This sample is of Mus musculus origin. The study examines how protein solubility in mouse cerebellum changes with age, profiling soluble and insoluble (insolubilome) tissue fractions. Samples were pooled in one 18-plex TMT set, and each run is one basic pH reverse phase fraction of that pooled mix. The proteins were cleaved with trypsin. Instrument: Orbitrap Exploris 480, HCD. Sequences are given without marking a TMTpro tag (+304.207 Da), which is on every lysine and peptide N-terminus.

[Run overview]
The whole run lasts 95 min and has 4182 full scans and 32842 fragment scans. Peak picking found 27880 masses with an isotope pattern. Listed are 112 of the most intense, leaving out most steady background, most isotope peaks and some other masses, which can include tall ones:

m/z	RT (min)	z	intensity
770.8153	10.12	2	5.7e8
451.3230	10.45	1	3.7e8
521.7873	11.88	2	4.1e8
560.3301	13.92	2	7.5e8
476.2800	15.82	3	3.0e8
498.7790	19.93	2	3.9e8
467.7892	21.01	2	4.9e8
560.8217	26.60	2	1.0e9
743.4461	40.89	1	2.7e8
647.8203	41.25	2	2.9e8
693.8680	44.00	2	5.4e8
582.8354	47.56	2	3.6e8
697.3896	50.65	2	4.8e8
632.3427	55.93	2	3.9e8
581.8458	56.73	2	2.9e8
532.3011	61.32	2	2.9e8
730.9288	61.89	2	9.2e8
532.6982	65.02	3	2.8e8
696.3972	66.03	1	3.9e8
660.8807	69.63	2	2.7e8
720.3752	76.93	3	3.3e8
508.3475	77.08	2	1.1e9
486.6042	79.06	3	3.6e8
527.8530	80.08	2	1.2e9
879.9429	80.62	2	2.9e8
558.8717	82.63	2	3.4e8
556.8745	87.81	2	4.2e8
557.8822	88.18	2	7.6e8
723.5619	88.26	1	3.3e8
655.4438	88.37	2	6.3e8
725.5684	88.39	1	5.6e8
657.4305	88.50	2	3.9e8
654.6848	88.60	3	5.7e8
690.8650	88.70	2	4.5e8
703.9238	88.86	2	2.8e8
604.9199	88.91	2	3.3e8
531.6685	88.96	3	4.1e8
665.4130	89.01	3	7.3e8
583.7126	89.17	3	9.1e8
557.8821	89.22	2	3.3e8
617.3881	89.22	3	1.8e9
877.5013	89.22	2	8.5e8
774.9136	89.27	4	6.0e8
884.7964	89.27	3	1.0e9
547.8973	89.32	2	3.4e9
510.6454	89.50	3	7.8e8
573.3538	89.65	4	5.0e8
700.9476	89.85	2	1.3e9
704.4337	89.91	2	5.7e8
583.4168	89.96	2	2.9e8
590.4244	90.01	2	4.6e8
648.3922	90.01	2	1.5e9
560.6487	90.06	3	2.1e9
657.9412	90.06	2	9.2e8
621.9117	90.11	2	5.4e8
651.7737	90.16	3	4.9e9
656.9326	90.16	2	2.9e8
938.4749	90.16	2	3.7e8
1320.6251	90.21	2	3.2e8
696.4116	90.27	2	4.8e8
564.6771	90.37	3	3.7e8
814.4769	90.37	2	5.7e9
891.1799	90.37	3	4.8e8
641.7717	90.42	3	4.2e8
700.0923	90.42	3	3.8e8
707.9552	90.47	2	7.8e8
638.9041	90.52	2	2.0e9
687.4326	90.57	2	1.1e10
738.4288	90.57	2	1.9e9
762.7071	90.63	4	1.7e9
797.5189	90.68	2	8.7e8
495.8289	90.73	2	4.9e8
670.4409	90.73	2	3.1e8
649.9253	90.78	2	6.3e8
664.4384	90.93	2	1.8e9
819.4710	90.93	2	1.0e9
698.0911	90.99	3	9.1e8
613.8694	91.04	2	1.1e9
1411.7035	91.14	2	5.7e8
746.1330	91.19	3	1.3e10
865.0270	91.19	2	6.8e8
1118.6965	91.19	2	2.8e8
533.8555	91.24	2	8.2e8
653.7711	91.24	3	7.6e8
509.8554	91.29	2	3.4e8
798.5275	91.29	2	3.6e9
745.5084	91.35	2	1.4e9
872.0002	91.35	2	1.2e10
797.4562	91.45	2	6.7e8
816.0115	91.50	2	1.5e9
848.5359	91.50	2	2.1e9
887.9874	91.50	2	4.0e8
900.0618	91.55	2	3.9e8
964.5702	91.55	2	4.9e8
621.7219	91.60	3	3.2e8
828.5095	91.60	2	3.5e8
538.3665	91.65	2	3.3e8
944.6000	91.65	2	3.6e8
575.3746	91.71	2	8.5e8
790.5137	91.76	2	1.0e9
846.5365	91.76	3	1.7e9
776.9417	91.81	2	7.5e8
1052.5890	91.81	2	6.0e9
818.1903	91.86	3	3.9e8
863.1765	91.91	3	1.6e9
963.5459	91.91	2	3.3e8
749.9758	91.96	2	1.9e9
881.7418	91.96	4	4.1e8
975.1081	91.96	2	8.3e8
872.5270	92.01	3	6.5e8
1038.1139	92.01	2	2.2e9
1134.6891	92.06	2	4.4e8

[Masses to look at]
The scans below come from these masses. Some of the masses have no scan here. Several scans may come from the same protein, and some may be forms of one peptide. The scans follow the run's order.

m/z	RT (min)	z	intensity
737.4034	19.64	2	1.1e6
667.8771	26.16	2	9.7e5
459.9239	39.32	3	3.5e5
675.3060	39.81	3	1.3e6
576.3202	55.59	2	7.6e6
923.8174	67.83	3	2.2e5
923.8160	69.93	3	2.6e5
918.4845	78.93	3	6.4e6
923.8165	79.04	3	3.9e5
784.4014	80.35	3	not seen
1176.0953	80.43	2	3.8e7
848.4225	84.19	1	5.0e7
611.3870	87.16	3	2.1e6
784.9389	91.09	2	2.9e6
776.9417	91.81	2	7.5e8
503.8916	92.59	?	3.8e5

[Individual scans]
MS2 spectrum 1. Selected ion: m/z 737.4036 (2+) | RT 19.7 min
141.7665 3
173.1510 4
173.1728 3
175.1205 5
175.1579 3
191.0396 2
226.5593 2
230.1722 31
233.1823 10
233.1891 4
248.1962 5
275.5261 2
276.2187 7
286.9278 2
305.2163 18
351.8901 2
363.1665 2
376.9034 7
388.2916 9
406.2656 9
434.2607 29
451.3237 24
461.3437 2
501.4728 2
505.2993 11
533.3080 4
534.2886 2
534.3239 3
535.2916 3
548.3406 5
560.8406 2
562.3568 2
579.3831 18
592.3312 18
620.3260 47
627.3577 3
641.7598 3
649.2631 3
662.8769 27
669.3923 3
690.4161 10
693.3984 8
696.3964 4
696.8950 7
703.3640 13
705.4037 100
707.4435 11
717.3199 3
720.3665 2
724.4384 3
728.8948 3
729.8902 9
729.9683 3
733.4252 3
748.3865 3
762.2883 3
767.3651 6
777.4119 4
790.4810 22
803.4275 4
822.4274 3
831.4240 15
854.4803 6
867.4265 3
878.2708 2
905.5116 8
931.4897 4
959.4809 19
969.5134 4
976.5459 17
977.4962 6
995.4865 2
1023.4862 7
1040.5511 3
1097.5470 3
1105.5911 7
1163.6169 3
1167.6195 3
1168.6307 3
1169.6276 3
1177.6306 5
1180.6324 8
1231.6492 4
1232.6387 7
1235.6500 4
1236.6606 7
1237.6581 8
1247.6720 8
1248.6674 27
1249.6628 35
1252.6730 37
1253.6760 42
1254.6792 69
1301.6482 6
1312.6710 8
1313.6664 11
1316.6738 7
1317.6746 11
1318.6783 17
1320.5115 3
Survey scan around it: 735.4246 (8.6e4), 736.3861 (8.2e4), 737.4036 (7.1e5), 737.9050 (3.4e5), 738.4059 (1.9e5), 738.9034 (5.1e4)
Labelled peaks: [(705.40, "prec-CH4SO++"), (620.33, "b3+"), (434.26, "b1+"), (451.32, "y1+"), (790.48, "y4-CH4SO+"), (959.48, "b6-CH4SO+"), (579.38, "y2+"), (592.33, "a3+"), (305.22, "intact tag"), (976.55, "y6-CH4SO+"), (831.42, "b5-CH4SO+"), (703.36, "b4-CH4SO+"), (505.30, "b2+"), (707.44, "y3+"), (690.42, "y3-NH3+"), (406.27, "a1+"), (905.51, "y5-CH4SO+"), (1023.49, "b6+"), (854.48, "y4+"), (767.37, "b4+"), (969.51, "y5+"), (1040.55, "y6+"), (728.89, "prec-NH3++"), (562.36, "y2-NH3+"), (995.49, "a6+")]
Best match: EADM[Oxidation]QQK
ID confidence: confident, 99%
From: Cytoplasmic dynein 1 intermediate chain 1 (Dync1i1, O88485)

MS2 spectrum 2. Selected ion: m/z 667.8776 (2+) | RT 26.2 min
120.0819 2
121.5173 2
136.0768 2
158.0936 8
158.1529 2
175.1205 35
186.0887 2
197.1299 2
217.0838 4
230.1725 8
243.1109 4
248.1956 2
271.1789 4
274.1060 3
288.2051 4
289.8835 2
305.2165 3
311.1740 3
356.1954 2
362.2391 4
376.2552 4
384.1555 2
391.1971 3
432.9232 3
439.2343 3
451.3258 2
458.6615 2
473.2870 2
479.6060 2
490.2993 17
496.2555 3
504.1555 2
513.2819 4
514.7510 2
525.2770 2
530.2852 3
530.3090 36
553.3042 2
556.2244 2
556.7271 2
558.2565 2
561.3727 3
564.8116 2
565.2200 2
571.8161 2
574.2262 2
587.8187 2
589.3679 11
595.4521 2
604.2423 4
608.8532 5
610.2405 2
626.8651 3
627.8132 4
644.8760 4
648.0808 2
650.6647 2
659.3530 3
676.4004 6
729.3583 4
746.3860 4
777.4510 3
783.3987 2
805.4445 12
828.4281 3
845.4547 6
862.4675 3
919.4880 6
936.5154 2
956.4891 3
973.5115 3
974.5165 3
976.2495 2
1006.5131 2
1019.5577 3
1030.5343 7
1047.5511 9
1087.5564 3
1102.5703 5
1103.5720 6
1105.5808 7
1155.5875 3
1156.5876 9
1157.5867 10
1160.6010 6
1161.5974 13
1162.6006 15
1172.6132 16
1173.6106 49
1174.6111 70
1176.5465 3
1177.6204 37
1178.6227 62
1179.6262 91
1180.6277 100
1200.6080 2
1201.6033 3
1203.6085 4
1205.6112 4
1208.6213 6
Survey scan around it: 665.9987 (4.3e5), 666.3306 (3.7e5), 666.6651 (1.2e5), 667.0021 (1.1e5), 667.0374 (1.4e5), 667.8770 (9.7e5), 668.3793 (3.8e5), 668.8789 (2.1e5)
Labelled peaks: [(530.31, "y5+"), (175.12, "y1+"), (490.30, "b2+"), (805.44, "b5+"), (589.37, "b3+"), (1047.55, "b8+"), (158.09, "y1-NH3+"), (676.40, "b4+"), (919.49, "b7+"), (845.45, "y8+"), (271.18, "y2-NH3+"), (729.36, "y7-NH3+"), (288.21, "y2+"), (746.39, "y7+"), (243.11, "int GGQ"), (513.28, "y5-NH3+"), (362.24, "b1+"), (561.37, "a3+"), (305.22, "intact tag"), (862.47, "b6+"), (974.52, "y9+ 13C"), (956.49, "y9-NH3+"), (777.45, "a5+"), (1019.56, "a8+"), (828.43, "y8-NH3+"), (659.35, "y6+"), (274.11, "int SEG"), (973.51, "y9+"), (473.29, "y4+"), (356.20, "int GGQL")]
Best match: GQVSEGGQLR
ID confidence: confident, 99%
From: Sorting nexin-27 (Snx27, Q3UHD6)

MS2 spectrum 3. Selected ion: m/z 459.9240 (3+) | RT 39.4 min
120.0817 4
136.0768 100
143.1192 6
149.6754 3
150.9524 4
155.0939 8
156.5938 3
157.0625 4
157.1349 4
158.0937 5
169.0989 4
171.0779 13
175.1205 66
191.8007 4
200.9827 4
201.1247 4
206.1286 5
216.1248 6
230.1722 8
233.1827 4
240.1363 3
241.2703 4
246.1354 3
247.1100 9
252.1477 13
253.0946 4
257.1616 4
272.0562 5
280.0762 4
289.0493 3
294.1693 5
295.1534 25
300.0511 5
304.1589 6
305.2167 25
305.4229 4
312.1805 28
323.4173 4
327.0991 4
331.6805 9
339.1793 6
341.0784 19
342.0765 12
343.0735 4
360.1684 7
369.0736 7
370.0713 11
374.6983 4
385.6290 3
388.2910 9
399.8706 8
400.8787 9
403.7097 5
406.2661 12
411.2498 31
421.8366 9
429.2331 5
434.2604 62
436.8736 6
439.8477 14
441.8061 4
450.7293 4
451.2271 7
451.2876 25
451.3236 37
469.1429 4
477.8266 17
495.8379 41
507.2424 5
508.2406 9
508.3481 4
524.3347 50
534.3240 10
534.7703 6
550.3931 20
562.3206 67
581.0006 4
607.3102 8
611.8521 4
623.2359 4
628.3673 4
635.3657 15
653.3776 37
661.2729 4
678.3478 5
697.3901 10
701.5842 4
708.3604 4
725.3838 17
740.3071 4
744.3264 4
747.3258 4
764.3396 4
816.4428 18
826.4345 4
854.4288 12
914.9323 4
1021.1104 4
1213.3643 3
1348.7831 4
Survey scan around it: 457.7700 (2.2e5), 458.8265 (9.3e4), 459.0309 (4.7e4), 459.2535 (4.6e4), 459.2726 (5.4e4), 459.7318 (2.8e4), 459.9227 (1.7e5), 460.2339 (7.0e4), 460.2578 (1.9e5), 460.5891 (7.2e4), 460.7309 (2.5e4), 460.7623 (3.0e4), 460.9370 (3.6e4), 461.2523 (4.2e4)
Labelled peaks: [(136.08, "Y immonium"), (562.32, "b2+"), (175.12, "y1+"), (434.26, "b1+"), (524.33, "y4+"), (653.38, "y5+"), (411.25, "y3+"), (312.18, "y2+"), (295.15, "y2-NH3+"), (305.22, "intact tag"), (816.44, "y6+"), (725.38, "b3+"), (635.37, "y5-H2O+"), (854.43, "b4+"), (406.27, "a1+"), (697.39, "a3+"), (534.32, "a2+"), (158.09, "y1-NH3+"), (294.17, "y2-H2O+"), (206.13, "y3++"), (826.43, "a4+"), (708.36, "b3-NH3+"), (156.59, "y2++")]
Best match: EQYELVHR
ID confidence: confident, 99%
From: Tyrosine-protein phosphatase non-receptor type 12 (Ptpn12, P35831)

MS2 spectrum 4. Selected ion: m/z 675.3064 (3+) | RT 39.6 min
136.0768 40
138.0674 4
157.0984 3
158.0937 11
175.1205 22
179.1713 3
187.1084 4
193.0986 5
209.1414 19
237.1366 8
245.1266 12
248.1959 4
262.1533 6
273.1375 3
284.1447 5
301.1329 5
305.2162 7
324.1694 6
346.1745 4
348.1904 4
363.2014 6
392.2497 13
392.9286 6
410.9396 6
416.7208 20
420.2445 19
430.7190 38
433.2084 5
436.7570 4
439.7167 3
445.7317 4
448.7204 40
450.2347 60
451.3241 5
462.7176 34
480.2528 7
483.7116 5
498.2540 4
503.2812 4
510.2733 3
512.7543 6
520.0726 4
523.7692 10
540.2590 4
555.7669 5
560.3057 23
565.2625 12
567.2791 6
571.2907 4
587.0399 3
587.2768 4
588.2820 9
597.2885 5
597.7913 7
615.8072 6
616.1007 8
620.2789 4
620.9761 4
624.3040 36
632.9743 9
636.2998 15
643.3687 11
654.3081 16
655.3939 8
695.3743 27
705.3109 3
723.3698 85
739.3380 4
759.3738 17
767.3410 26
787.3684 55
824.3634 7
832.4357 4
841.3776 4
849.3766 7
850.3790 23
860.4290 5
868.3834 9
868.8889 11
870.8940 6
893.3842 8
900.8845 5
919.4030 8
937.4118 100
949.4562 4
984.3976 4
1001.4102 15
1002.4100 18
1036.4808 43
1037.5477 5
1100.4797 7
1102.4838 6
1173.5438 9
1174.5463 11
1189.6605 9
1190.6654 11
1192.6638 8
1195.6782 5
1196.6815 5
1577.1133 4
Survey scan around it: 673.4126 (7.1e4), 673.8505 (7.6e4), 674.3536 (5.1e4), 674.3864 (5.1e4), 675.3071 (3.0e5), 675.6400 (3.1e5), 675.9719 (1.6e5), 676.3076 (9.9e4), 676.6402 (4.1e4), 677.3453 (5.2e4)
Labelled peaks: [(937.41, "y9-CH4SO+"), (723.37, "b4-CH4SO+"), (450.23, "y4+"), (787.37, "b4+"), (1036.48, "y10-CH4SO+"), (136.08, "Y immonium"), (624.30, "b3+"), (462.72, "b5++"), (767.34, "y7+"), (560.31, "b3-CH4SO+"), (850.38, "y8-CH4SO+"), (175.12, "y1+"), (420.24, "b1+"), (1002.41, "y9+ 13C"), (759.37, "a4+"), (636.30, "y6+"), (1001.41, "y9+"), (392.25, "a1+"), (565.26, "y5+"), (245.13, "y2-NH3+"), (1174.55, "y11-CH4SO+ 13C"), (158.09, "y1-NH3+"), (1173.54, "y11-CH4SO+"), (305.22, "intact tag"), (1100.48, "y10+"), (262.15, "y2+"), (363.20, "y3+"), (567.28, "b2+"), (324.17, "int HVS"), (433.21, "y4-NH3+"), (860.43, "b5-CH4SO+"), (555.77, "b7++"), (620.28, "b8-H2O++"), (503.28, "b2-CH4SO+"), (346.17, "y3-NH3+")]
Best match: DM[Oxidation]GYHVSM[Oxidation]MADSTSR
ID confidence: confident, 98%
From: V-type proton ATPase catalytic subunit A (Atp6v1a, P50516)

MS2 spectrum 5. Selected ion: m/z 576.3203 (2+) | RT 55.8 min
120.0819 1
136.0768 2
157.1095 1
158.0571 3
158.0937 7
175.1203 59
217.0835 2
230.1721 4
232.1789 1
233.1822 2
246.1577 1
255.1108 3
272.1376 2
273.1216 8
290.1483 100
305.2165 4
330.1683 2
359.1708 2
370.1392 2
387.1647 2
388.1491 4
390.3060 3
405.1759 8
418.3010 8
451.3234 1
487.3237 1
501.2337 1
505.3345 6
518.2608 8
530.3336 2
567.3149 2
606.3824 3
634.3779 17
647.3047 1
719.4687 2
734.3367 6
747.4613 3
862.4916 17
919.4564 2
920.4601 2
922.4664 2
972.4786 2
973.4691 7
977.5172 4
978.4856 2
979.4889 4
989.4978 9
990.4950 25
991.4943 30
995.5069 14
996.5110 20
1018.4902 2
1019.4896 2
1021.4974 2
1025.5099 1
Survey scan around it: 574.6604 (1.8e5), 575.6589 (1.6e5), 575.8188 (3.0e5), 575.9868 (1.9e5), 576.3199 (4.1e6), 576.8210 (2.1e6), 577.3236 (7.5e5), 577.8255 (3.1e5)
Labelled peaks: [(290.15, "y2+"), (175.12, "y1+"), (862.49, "b5+"), (634.38, "b3+"), (405.18, "y3+"), (273.12, "y2-NH3+"), (518.26, "y4+"), (418.30, "b1+"), (158.09, "y1-NH3+"), (505.33, "b2+"), (734.34, "y6+"), (388.15, "y3-NH3+"), (305.22, "intact tag"), (977.52, "b6+"), (747.46, "b4+"), (606.38, "a3+"), (390.31, "a1+"), (567.31, "prec-H2O++"), (217.08, "int SE"), (719.47, "a4+"), (272.14, "y2-H2O+"), (387.16, "y3-H2O+"), (330.17, "int SEL"), (487.32, "b2-H2O+"), (501.23, "y4-NH3+"), (157.11, "y1-H2O+"), (647.30, "y5+")]
Best match: ISELDDR
ID confidence: possible, 60%
Next best: LSELDDR [possible, 40%]
From: Serine protease inhibitor A3M (Serpina3m, Q03734) (or a close relative)

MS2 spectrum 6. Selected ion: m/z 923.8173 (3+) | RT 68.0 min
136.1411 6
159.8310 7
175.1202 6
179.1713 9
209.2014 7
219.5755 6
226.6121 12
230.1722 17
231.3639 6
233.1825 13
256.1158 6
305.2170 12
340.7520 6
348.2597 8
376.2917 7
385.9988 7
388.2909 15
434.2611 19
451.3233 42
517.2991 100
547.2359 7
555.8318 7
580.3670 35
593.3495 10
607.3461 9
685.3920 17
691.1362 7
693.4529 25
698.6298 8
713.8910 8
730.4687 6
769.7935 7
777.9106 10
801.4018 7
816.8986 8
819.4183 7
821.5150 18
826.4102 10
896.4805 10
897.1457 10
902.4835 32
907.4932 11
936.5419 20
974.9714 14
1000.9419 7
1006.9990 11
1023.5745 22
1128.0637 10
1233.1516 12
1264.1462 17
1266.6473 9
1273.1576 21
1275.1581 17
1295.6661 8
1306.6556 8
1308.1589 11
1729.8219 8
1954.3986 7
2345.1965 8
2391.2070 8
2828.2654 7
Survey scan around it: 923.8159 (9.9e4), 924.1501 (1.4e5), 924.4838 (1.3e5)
Labelled peaks: [(451.32, "y1+"), (580.37, "y2+"), (902.48, "prec-CH4SO+++"), (693.45, "y3+"), (1023.57, "y6+"), (936.54, "y5+"), (434.26, "b1+"), (821.52, "y4+"), (974.97, "b11++"), (305.22, "intact tag"), (607.35, "b5++"), (801.40, "b8-NH3++")]
Best match: ESEMKM[Oxidation]EEQSDQLEK
ID confidence: probable, 95%
From: Huntingtin-interacting protein 1-related protein (Hip1r, Q9JKY5)

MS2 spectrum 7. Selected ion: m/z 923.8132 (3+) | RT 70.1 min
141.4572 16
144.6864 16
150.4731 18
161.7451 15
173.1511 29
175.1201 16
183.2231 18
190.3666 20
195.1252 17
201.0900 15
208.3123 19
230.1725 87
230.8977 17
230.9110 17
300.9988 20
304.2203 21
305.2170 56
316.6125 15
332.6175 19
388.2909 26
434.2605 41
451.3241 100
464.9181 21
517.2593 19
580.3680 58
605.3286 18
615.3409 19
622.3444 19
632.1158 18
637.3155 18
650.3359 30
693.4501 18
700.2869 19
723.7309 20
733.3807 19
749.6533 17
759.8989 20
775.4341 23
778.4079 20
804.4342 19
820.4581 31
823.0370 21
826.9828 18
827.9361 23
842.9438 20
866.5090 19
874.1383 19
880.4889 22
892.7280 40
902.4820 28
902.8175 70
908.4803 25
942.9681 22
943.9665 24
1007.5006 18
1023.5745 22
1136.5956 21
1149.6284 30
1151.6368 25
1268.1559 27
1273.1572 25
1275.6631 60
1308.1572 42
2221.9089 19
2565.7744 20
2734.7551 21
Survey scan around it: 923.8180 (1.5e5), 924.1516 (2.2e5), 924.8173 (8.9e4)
Same precursor as scan 6, but 2 min later. A modification may sit on another residue here, which would move the fragments between the two sites. The peaks in common include that scan's b1+, y1+, y2+, y3+ and y6+.
Labelled peaks: [(451.32, "y1+"), (902.82, "prec-CH4SO+++ 13C"), (580.37, "y2+"), (305.22, "intact tag"), (434.26, "b1+"), (650.34, "b3+"), (902.48, "prec-CH4SO+++"), (1151.64, "y7+"), (1023.57, "y6+"), (622.34, "a3+"), (615.34, "b5++"), (693.45, "y3+")]
Best match: ESEM[Oxidation]KMEEQSDQLEK
ID confidence: probable, 95%
Next best: ESEMKM[Oxidation]EEQSDQLEK [unlikely, 5%]
From: Huntingtin-interacting protein 1-related protein (Hip1r, Q9JKY5)

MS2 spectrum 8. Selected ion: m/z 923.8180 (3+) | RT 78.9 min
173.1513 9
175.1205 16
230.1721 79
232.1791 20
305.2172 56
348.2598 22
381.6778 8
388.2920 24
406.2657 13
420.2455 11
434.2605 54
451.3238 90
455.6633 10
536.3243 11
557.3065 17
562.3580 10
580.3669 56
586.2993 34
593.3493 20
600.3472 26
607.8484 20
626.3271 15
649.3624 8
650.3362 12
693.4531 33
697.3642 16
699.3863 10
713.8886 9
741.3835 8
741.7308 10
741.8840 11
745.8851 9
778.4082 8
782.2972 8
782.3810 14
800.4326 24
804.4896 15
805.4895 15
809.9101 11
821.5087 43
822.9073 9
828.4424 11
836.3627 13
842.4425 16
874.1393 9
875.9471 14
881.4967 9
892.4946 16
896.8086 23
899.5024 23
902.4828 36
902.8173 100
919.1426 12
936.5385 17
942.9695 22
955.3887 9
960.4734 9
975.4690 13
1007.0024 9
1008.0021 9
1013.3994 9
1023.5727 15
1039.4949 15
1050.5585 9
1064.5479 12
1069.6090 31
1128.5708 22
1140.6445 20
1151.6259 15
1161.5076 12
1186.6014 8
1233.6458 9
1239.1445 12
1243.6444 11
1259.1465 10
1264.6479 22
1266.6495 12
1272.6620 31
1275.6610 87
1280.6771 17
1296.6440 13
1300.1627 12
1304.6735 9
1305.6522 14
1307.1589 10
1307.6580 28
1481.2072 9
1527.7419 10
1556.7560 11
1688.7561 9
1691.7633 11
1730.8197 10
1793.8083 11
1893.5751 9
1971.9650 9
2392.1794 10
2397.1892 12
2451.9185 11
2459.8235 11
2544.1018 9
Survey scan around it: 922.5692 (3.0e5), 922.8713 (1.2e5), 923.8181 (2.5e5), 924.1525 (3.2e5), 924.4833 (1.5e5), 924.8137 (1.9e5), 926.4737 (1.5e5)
The same precursor as scan 6, but 11 min later. Recurring here: that scan's b1+, y1+, y2+, y3+, y4+, y5+ and y6+.
Labelled peaks: [(902.82, "prec-CH4SO+++ 13C"), (451.32, "y1+"), (580.37, "y2+"), (305.22, "intact tag"), (434.26, "b1+"), (821.51, "y4+"), (902.48, "prec-CH4SO+++"), (693.45, "y3+"), (936.54, "y5+"), (1280.68, "y8+"), (1151.63, "y7+"), (805.49, "y4-NH3+ 13C"), (804.49, "y4-NH3+"), (1023.57, "y6+"), (406.27, "a1+"), (650.34, "b3+"), (809.91, "b8++"), (1556.76, "y10+"), (562.36, "y2-H2O+")]
Best match: ESEMKM[Oxidation]EEQSDQLEK
ID confidence: probable, 85%
Next best: ESEM[Oxidation]KMEEQSDQLEK [unlikely, 15%]
From: Huntingtin-interacting protein 1-related protein (Hip1r, Q9JKY5)

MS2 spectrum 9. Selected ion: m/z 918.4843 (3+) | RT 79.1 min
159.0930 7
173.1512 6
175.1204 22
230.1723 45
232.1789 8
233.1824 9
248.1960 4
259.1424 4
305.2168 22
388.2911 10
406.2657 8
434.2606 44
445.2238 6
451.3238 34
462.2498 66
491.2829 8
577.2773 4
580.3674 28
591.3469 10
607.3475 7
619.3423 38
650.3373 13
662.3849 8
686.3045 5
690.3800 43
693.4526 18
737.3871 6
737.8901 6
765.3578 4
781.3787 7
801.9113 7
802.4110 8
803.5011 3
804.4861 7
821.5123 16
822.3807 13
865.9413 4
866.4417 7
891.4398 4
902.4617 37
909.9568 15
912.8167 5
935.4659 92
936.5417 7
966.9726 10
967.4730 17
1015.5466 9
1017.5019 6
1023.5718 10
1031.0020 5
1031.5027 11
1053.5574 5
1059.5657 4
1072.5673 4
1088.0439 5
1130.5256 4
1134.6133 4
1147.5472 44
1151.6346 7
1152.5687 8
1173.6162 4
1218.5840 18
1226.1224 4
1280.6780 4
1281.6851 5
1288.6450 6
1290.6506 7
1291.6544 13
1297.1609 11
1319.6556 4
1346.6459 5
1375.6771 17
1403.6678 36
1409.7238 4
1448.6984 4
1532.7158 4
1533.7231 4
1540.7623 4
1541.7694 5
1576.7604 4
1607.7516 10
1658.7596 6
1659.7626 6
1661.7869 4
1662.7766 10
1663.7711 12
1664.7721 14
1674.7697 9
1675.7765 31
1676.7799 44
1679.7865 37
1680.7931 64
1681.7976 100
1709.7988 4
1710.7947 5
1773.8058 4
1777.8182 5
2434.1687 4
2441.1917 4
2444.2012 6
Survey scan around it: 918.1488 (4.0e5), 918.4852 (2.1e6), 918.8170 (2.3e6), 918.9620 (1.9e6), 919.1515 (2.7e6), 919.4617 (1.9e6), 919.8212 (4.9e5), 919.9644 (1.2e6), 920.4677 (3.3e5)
Compared with scan 7, the neutral mass is about 15.99 Da lighter. The peaks in common include scan 7's b1+, b3+, y1+, y2+, y3+, y6+ and y7+. Shifted by that mass, divided by the ion's charge: that scan's b5++ to 607.35.
Labelled peaks: [(434.26, "b1+"), (451.32, "y1+"), (580.37, "y2+"), (305.22, "intact tag"), (693.45, "y3+"), (967.47, "b11++ 13C"), (821.51, "y4+"), (650.34, "b3+"), (1031.50, "b12++ 13C"), (966.97, "b11++"), (1023.57, "y6+"), (406.27, "a1+"), (802.41, "b8++ 13C"), (866.44, "b9++ 13C"), (804.49, "y4-NH3+"), (936.54, "y5+"), (1151.63, "y7+"), (607.35, "b5++"), (781.38, "b4+"), (801.91, "b8++"), (737.89, "b7++ 13C"), (737.39, "b7++"), (1541.77, "y10+ 13C"), (1281.69, "y8+ 13C"), (912.82, "prec-NH3+++"), (1031.00, "b12++"), (1280.68, "y8+"), (1409.72, "y9+"), (865.94, "b9++"), (1540.76, "y10+"), (1134.61, "y7-NH3+"), (803.50, "y4-H2O+")]
Best match: ESEMKMEEQSDQLEK
ID confidence: confident, 99%
From: Huntingtin-interacting protein 1-related protein (Hip1r, Q9JKY5)
Probable second peptide in the scan: EGQAPDLGTSDWTR, charge 2, m/z 918.96; its peaks: y1+ 175.12, y3+ 462.25, b2+ 491.28, y4+ 577.28, b3+ 619.34, b4+ 690.38, y6+ 765.36, y7+ 822.38, b6+ 902.46, y8+ 935.47, b7+ 1015.55, b8+ 1072.57, y10+ 1147.55, b9+ 1173.62, y11+ 1218.58, y12+ 1346.65, b11+ 1375.68, y13+ 1403.67

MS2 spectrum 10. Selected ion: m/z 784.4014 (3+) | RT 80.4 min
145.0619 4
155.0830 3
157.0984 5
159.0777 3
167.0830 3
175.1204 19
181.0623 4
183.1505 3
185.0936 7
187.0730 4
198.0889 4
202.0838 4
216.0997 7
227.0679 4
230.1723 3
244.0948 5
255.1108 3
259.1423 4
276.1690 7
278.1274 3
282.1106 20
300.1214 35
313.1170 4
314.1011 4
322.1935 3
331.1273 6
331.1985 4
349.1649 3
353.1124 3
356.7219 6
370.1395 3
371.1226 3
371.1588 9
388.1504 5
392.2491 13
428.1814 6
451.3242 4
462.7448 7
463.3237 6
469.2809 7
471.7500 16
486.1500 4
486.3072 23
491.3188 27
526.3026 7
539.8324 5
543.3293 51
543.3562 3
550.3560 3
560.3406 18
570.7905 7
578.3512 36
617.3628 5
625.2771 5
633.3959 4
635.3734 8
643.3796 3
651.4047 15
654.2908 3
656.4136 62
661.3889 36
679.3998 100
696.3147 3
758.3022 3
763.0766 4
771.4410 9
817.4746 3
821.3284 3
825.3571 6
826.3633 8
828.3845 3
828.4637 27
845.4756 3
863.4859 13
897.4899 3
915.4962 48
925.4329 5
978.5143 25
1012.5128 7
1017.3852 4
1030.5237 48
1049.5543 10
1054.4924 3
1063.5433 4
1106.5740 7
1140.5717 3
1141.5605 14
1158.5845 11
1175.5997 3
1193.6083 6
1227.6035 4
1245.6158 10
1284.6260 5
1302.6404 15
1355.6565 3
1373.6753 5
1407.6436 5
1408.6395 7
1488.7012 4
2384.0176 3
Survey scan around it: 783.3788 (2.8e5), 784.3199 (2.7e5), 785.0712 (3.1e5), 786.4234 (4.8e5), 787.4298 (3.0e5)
Labelled peaks: [(679.40, "b4+"), (656.41, "y6+"), (543.33, "y5+"), (1030.52, "y10+"), (915.50, "y9+"), (661.39, "b4-H2O+"), (578.35, "b3+"), (300.12, "int PSD"), (828.46, "y8+"), (491.32, "b2+"), (978.51, "b7+"), (486.31, "y4+"), (282.11, "int PSD-H2O"), (175.12, "y1+"), (560.34, "b3-H2O+"), (651.40, "a4+"), (1302.64, "y13+"), (1141.56, "y11-NH3+"), (392.25, "b1+"), (863.49, "b6+"), (1158.58, "y11+"), (1049.55, "b8+"), (1245.62, "y12+"), (371.16, "int PSDA"), (771.44, "y7+"), (570.79, "y11-H2O++"), (1106.57, "b9+"), (185.09, "int PS"), (526.30, "y5-NH3+"), (216.10, "int SQ"), (276.17, "y2+"), (469.28, "y4-NH3+"), (1012.51, "y10-H2O+"), (428.18, "int PSDAG"), (463.32, "a2+"), (331.13, "int SQD"), (1193.61, "b10+"), (244.09, "int QD"), (1373.68, "y14+"), (1284.63, "y13-H2O+"), (388.15, "int GSQD"), (157.10, "int PS-CO"), (145.06, "int GS"), (1488.70, "y15+"), (259.14, "y2-NH3+"), (313.12, "int SQD-H2O"), (1227.60, "y12-H2O+"), (198.09, "int SQ-H2O"), (187.07, "int DA"), (1140.57, "y11-H2O+"), (897.49, "y9-H2O+"), (550.36, "a3+"), (167.08, "int PS-H2O"), (159.08, "int DA-CO"), (845.48, "b6-H2O+"), (1175.60, "b10-H2O+"), (1355.66, "y14-H2O+"), (828.38, "y17-NH3++"), (155.08, "int GP")]
Best match: SVSTPSDAGSQDSGDLGPLTR
ID confidence: confident, 99%
From: Cytoplasmic dynein 1 intermediate chain 1 (Dync1i1, O88485)

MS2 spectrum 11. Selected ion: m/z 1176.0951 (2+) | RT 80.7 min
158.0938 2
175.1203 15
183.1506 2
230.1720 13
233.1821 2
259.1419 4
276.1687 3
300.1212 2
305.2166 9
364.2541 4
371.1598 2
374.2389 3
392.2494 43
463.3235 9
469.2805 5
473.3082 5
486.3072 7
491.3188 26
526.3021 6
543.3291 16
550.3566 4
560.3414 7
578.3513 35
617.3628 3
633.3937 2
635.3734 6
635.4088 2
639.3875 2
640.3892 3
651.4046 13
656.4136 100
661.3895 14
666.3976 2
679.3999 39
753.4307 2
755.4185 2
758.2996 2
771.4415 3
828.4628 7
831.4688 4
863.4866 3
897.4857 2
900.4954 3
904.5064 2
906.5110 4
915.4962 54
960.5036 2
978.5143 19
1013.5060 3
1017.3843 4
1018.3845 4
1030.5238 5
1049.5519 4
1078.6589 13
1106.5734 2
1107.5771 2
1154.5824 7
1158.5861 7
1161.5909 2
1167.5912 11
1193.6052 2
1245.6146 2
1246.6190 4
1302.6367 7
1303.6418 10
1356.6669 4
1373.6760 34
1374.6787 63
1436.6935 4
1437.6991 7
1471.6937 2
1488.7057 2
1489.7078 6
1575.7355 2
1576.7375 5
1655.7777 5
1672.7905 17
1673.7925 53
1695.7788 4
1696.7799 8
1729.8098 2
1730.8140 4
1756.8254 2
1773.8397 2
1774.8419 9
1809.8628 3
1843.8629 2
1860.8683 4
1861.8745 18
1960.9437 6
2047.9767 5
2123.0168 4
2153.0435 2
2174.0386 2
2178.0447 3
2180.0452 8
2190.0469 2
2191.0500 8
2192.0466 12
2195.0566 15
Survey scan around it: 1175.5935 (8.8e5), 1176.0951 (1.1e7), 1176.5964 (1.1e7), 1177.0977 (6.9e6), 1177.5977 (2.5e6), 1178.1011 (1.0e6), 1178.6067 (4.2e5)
Same neutral mass as scan 10, at another charge and at about the same time. The peaks in common include scan 10's y8+, y9+, y10+, y11+, y12+, y13+, y14+ and y15+.
Labelled peaks: [(656.41, "y6+"), (915.50, "y9+"), (392.25, "b1+"), (679.40, "b4+"), (578.35, "b3+"), (1373.68, "y14+"), (491.32, "b2+"), (978.51, "b7+"), (1672.79, "y17+"), (543.33, "y5+"), (175.12, "y1+"), (661.39, "b4-H2O+"), (651.40, "a4+"), (1167.59, "prec-NH3++"), (1303.64, "y13+ 13C"), (463.32, "a2+"), (305.22, "intact tag"), (1158.59, "y11+"), (828.46, "y8+"), (560.34, "b3-H2O+"), (486.31, "y4+"), (1302.64, "y13+"), (526.30, "y5-NH3+"), (473.31, "b2-H2O+"), (1030.52, "y10+"), (469.28, "y4-NH3+"), (1655.78, "y17-NH3+"), (364.25, "a1+"), (1049.55, "b8+"), (550.36, "a3+"), (259.14, "y2-NH3+"), (1695.78, "b15+"), (1860.87, "y19+"), (1436.69, "b12+"), (771.44, "y7+"), (276.17, "y2+"), (863.49, "b6+"), (1013.51, "y10-NH3+"), (960.50, "b7-H2O+"), (1107.58, "b9+ 13C"), (753.43, "y7-H2O+"), (639.39, "y6-NH3+"), (1488.71, "y15+"), (1106.57, "b9+"), (1756.83, "y18-NH3+"), (158.09, "y1-NH3+"), (1193.61, "b10+"), (897.49, "y9-H2O+"), (1773.84, "y18+"), (371.16, "int PSDA"), (1245.61, "y12+"), (300.12, "int PSD"), (1575.74, "y16+")]
Best match: SVSTPSDAGSQDSGDLGPLTR
ID confidence: confident, 99%
From: Cytoplasmic dynein 1 intermediate chain 1 (Dync1i1, O88485)

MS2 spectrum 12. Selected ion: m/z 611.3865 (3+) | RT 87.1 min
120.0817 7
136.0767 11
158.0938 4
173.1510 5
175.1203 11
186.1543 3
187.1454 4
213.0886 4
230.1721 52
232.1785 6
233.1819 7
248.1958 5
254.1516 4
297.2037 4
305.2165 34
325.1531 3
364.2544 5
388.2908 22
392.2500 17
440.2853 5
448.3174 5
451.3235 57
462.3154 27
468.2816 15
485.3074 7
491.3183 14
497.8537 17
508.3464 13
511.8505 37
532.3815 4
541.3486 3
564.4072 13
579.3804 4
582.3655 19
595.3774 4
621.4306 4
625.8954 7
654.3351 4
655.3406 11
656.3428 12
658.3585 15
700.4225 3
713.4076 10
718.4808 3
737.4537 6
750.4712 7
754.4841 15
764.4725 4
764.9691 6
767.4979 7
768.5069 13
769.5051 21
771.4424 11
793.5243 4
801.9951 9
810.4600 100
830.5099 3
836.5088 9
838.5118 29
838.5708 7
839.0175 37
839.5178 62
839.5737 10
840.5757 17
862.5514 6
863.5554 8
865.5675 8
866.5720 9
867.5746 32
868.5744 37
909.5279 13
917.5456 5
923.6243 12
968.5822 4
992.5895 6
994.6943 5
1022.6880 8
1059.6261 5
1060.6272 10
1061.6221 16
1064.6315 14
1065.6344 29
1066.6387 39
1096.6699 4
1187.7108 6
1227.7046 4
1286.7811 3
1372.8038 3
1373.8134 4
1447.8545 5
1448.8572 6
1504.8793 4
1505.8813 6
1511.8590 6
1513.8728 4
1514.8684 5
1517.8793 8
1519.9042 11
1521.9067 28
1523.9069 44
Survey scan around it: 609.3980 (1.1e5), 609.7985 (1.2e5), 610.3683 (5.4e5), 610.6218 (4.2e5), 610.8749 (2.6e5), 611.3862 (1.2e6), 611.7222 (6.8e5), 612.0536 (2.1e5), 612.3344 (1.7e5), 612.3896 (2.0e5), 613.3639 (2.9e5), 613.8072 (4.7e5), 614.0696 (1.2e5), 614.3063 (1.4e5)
Labelled peaks: [(810.46, "y4+"), (451.32, "y1+"), (511.85, "b4++"), (305.22, "intact tag"), (462.32, "b3++"), (582.37, "y2+"), (392.25, "b1+"), (491.32, "b2+"), (909.53, "y5+"), (923.62, "b3+"), (713.41, "y3+"), (1022.69, "b4+"), (625.90, "b6++"), (364.25, "a1+"), (994.69, "a4+")]
Best match: SVKVPMMK
ID confidence: confident, 99%
From: Serine protease inhibitor A3M (Serpina3m, Q03734) (or a close relative)

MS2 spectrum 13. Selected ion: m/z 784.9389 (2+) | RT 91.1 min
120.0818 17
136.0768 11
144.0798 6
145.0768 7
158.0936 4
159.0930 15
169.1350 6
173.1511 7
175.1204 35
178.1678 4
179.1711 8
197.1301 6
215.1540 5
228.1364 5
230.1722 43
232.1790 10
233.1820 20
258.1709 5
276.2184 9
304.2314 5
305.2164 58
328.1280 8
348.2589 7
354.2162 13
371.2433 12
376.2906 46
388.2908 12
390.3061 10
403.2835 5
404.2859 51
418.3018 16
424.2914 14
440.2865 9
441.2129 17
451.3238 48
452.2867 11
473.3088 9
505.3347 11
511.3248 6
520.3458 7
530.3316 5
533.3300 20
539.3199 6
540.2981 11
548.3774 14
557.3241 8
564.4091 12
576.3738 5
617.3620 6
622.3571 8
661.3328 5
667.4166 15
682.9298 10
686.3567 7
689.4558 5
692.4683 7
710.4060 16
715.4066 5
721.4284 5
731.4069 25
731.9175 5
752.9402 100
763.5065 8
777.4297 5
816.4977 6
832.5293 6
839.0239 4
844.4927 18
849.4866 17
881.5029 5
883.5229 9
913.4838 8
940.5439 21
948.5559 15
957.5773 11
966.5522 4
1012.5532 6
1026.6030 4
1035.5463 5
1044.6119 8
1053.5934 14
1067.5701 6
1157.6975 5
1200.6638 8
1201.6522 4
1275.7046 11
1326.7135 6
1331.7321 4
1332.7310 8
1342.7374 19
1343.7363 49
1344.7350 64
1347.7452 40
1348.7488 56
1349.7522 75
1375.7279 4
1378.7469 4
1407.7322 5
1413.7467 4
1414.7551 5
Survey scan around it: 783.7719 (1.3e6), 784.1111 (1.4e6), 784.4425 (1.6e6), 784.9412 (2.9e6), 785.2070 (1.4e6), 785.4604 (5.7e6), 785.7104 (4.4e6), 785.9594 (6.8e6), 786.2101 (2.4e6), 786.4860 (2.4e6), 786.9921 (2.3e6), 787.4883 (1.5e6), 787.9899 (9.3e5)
Labelled peaks: [(752.94, "prec-CH4SO++"), (305.22, "intact tag"), (175.12, "y1+"), (120.08, "F immonium"), (849.49, "b5-CH4SO+"), (948.56, "b6-CH4SO+"), (159.09, "W immonium"), (1053.59, "y9-CH4SO+"), (424.29, "a1+"), (354.22, "y3-NH3+"), (371.24, "y3+"), (452.29, "b1+"), (540.30, "y4-NH3+"), (883.52, "y7+"), (557.32, "y4+"), (913.48, "b5+"), (622.36, "b3-CH4SO+"), (686.36, "b3+"), (511.32, "a2+"), (539.32, "b2+"), (1012.55, "b6+"), (721.43, "b4-CH4SO+"), (158.09, "y1-NH3+")]
Best match: FSM[Oxidation]VQVWPVR
ID confidence: probable, 90%
From: V-type proton ATPase catalytic subunit A (Atp6v1a, P50516)

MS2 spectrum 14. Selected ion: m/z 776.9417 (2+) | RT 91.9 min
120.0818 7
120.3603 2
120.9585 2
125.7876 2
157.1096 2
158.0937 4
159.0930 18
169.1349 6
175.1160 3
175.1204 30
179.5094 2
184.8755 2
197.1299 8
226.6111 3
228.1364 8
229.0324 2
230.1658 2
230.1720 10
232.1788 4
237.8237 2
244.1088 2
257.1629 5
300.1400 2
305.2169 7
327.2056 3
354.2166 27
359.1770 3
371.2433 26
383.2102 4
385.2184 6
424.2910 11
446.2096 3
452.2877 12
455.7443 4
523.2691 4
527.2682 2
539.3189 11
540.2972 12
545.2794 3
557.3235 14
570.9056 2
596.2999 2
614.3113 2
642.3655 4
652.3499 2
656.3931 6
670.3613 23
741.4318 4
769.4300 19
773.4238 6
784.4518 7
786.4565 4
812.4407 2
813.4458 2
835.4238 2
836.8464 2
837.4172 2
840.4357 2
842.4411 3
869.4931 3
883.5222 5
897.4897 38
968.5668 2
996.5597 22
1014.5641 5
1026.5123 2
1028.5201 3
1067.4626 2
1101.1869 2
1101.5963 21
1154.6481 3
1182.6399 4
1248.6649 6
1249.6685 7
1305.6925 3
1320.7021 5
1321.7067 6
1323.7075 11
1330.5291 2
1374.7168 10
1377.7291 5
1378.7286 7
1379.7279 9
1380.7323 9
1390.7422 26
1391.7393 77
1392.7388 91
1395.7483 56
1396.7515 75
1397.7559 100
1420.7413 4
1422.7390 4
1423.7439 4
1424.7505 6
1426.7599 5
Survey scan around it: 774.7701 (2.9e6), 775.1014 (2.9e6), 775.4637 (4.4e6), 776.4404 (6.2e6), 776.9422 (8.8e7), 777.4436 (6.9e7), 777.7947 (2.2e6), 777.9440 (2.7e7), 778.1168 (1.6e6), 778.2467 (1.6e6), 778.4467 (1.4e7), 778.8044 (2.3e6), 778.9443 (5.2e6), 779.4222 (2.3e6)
Relative to scan 13, this peptide measures about 15.99 Da lighter. The peaks in common include that scan's b1+, b2+, y1+, y3+, y4+ and y7+. Shifted by that mass: scan 13's b3+ to 670.36, b5+ to 897.49, b6+ to 996.56.
Labelled peaks: [(897.49, "b5+"), (175.12, "y1+"), (354.22, "y3-NH3+"), (371.24, "y3+"), (670.36, "b3+"), (996.56, "b6+"), (1101.60, "y9+"), (769.43, "b4+"), (159.09, "W immonium"), (557.32, "y4+"), (452.29, "b1+"), (540.30, "y4-NH3+"), (424.29, "a1+"), (539.32, "b2+"), (784.45, "y6+"), (305.22, "intact tag"), (120.08, "F immonium"), (656.39, "y5+"), (1014.56, "y8+"), (257.16, "y2-NH3+"), (883.52, "y7+"), (158.09, "y1-NH3+"), (1182.64, "b7+"), (741.43, "a4+"), (383.21, "int VWP"), (642.37, "a3+"), (446.21, "int SMVQ"), (1154.65, "a7+"), (869.49, "a5+"), (359.18, "int MVQ"), (327.21, "int VQV"), (968.57, "a6+"), (157.11, "y1-H2O+"), (652.35, "b3-H2O+")]
Best match: FSMVQVWPVR
ID confidence: confident, 99%
From: V-type proton ATPase catalytic subunit A (Atp6v1a, P50516)

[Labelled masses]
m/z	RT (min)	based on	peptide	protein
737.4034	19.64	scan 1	EADM[Oxidation]QQK	Dync1i1
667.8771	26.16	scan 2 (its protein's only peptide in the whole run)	GQVSEGGQLR	Snx27 (rests on one peptide)
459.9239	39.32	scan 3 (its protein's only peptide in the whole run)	EQYELVHR	Ptpn12 (rests on one peptide)
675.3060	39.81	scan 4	DM[Oxidation]GYHVSM[Oxidation]MADSTSR	Atp6v1a
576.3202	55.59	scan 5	ISELDDR (I or L uncertain)	Serpina3m (or a close relative)
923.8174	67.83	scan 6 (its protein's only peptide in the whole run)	ESEMKM[Oxidation]EEQSDQLEK	Hip1r (rests on one peptide)
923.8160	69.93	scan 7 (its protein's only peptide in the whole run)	ESEM[Oxidation]KMEEQSDQLEK (site uncertain)	Hip1r (rests on one peptide)
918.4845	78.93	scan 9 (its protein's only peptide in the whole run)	ESEMKMEEQSDQLEK	Hip1r (rests on one peptide)
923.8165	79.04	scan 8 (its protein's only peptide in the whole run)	ESEMKM[Oxidation]EEQSDQLEK (site uncertain)	Hip1r (rests on one peptide)
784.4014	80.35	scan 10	SVSTPSDAGSQDSGDLGPLTR	Dync1i1
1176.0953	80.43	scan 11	SVSTPSDAGSQDSGDLGPLTR	Dync1i1
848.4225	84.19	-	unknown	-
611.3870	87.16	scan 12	SVKVPMMK	Serpina3m (or a close relative)
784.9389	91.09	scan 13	FSM[Oxidation]VQVWPVR	Atp6v1a
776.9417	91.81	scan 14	FSMVQVWPVR	Atp6v1a
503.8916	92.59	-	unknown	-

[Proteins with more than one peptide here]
- Scans 1, 10 and 11: 2 peptides of Cytoplasmic dynein 1 intermediate chain 1 (Dync1i1, O88485). These scans cover residues 36-42 and 85-105 of its 628 residues.
- Scans 4, 13 and 14: 2 peptides of V-type proton ATPase catalytic subunit A (Atp6v1a, P50516). These scans cover residues 203-212 and 339-353 of its 617 residues.
- Scans 5 and 12: 2 peptides of Serine protease inhibitor A3M (Serpina3m, Q03734). These scans cover residues 194-200 and 236-243 of its 418 residues. Each could also come from a close relative.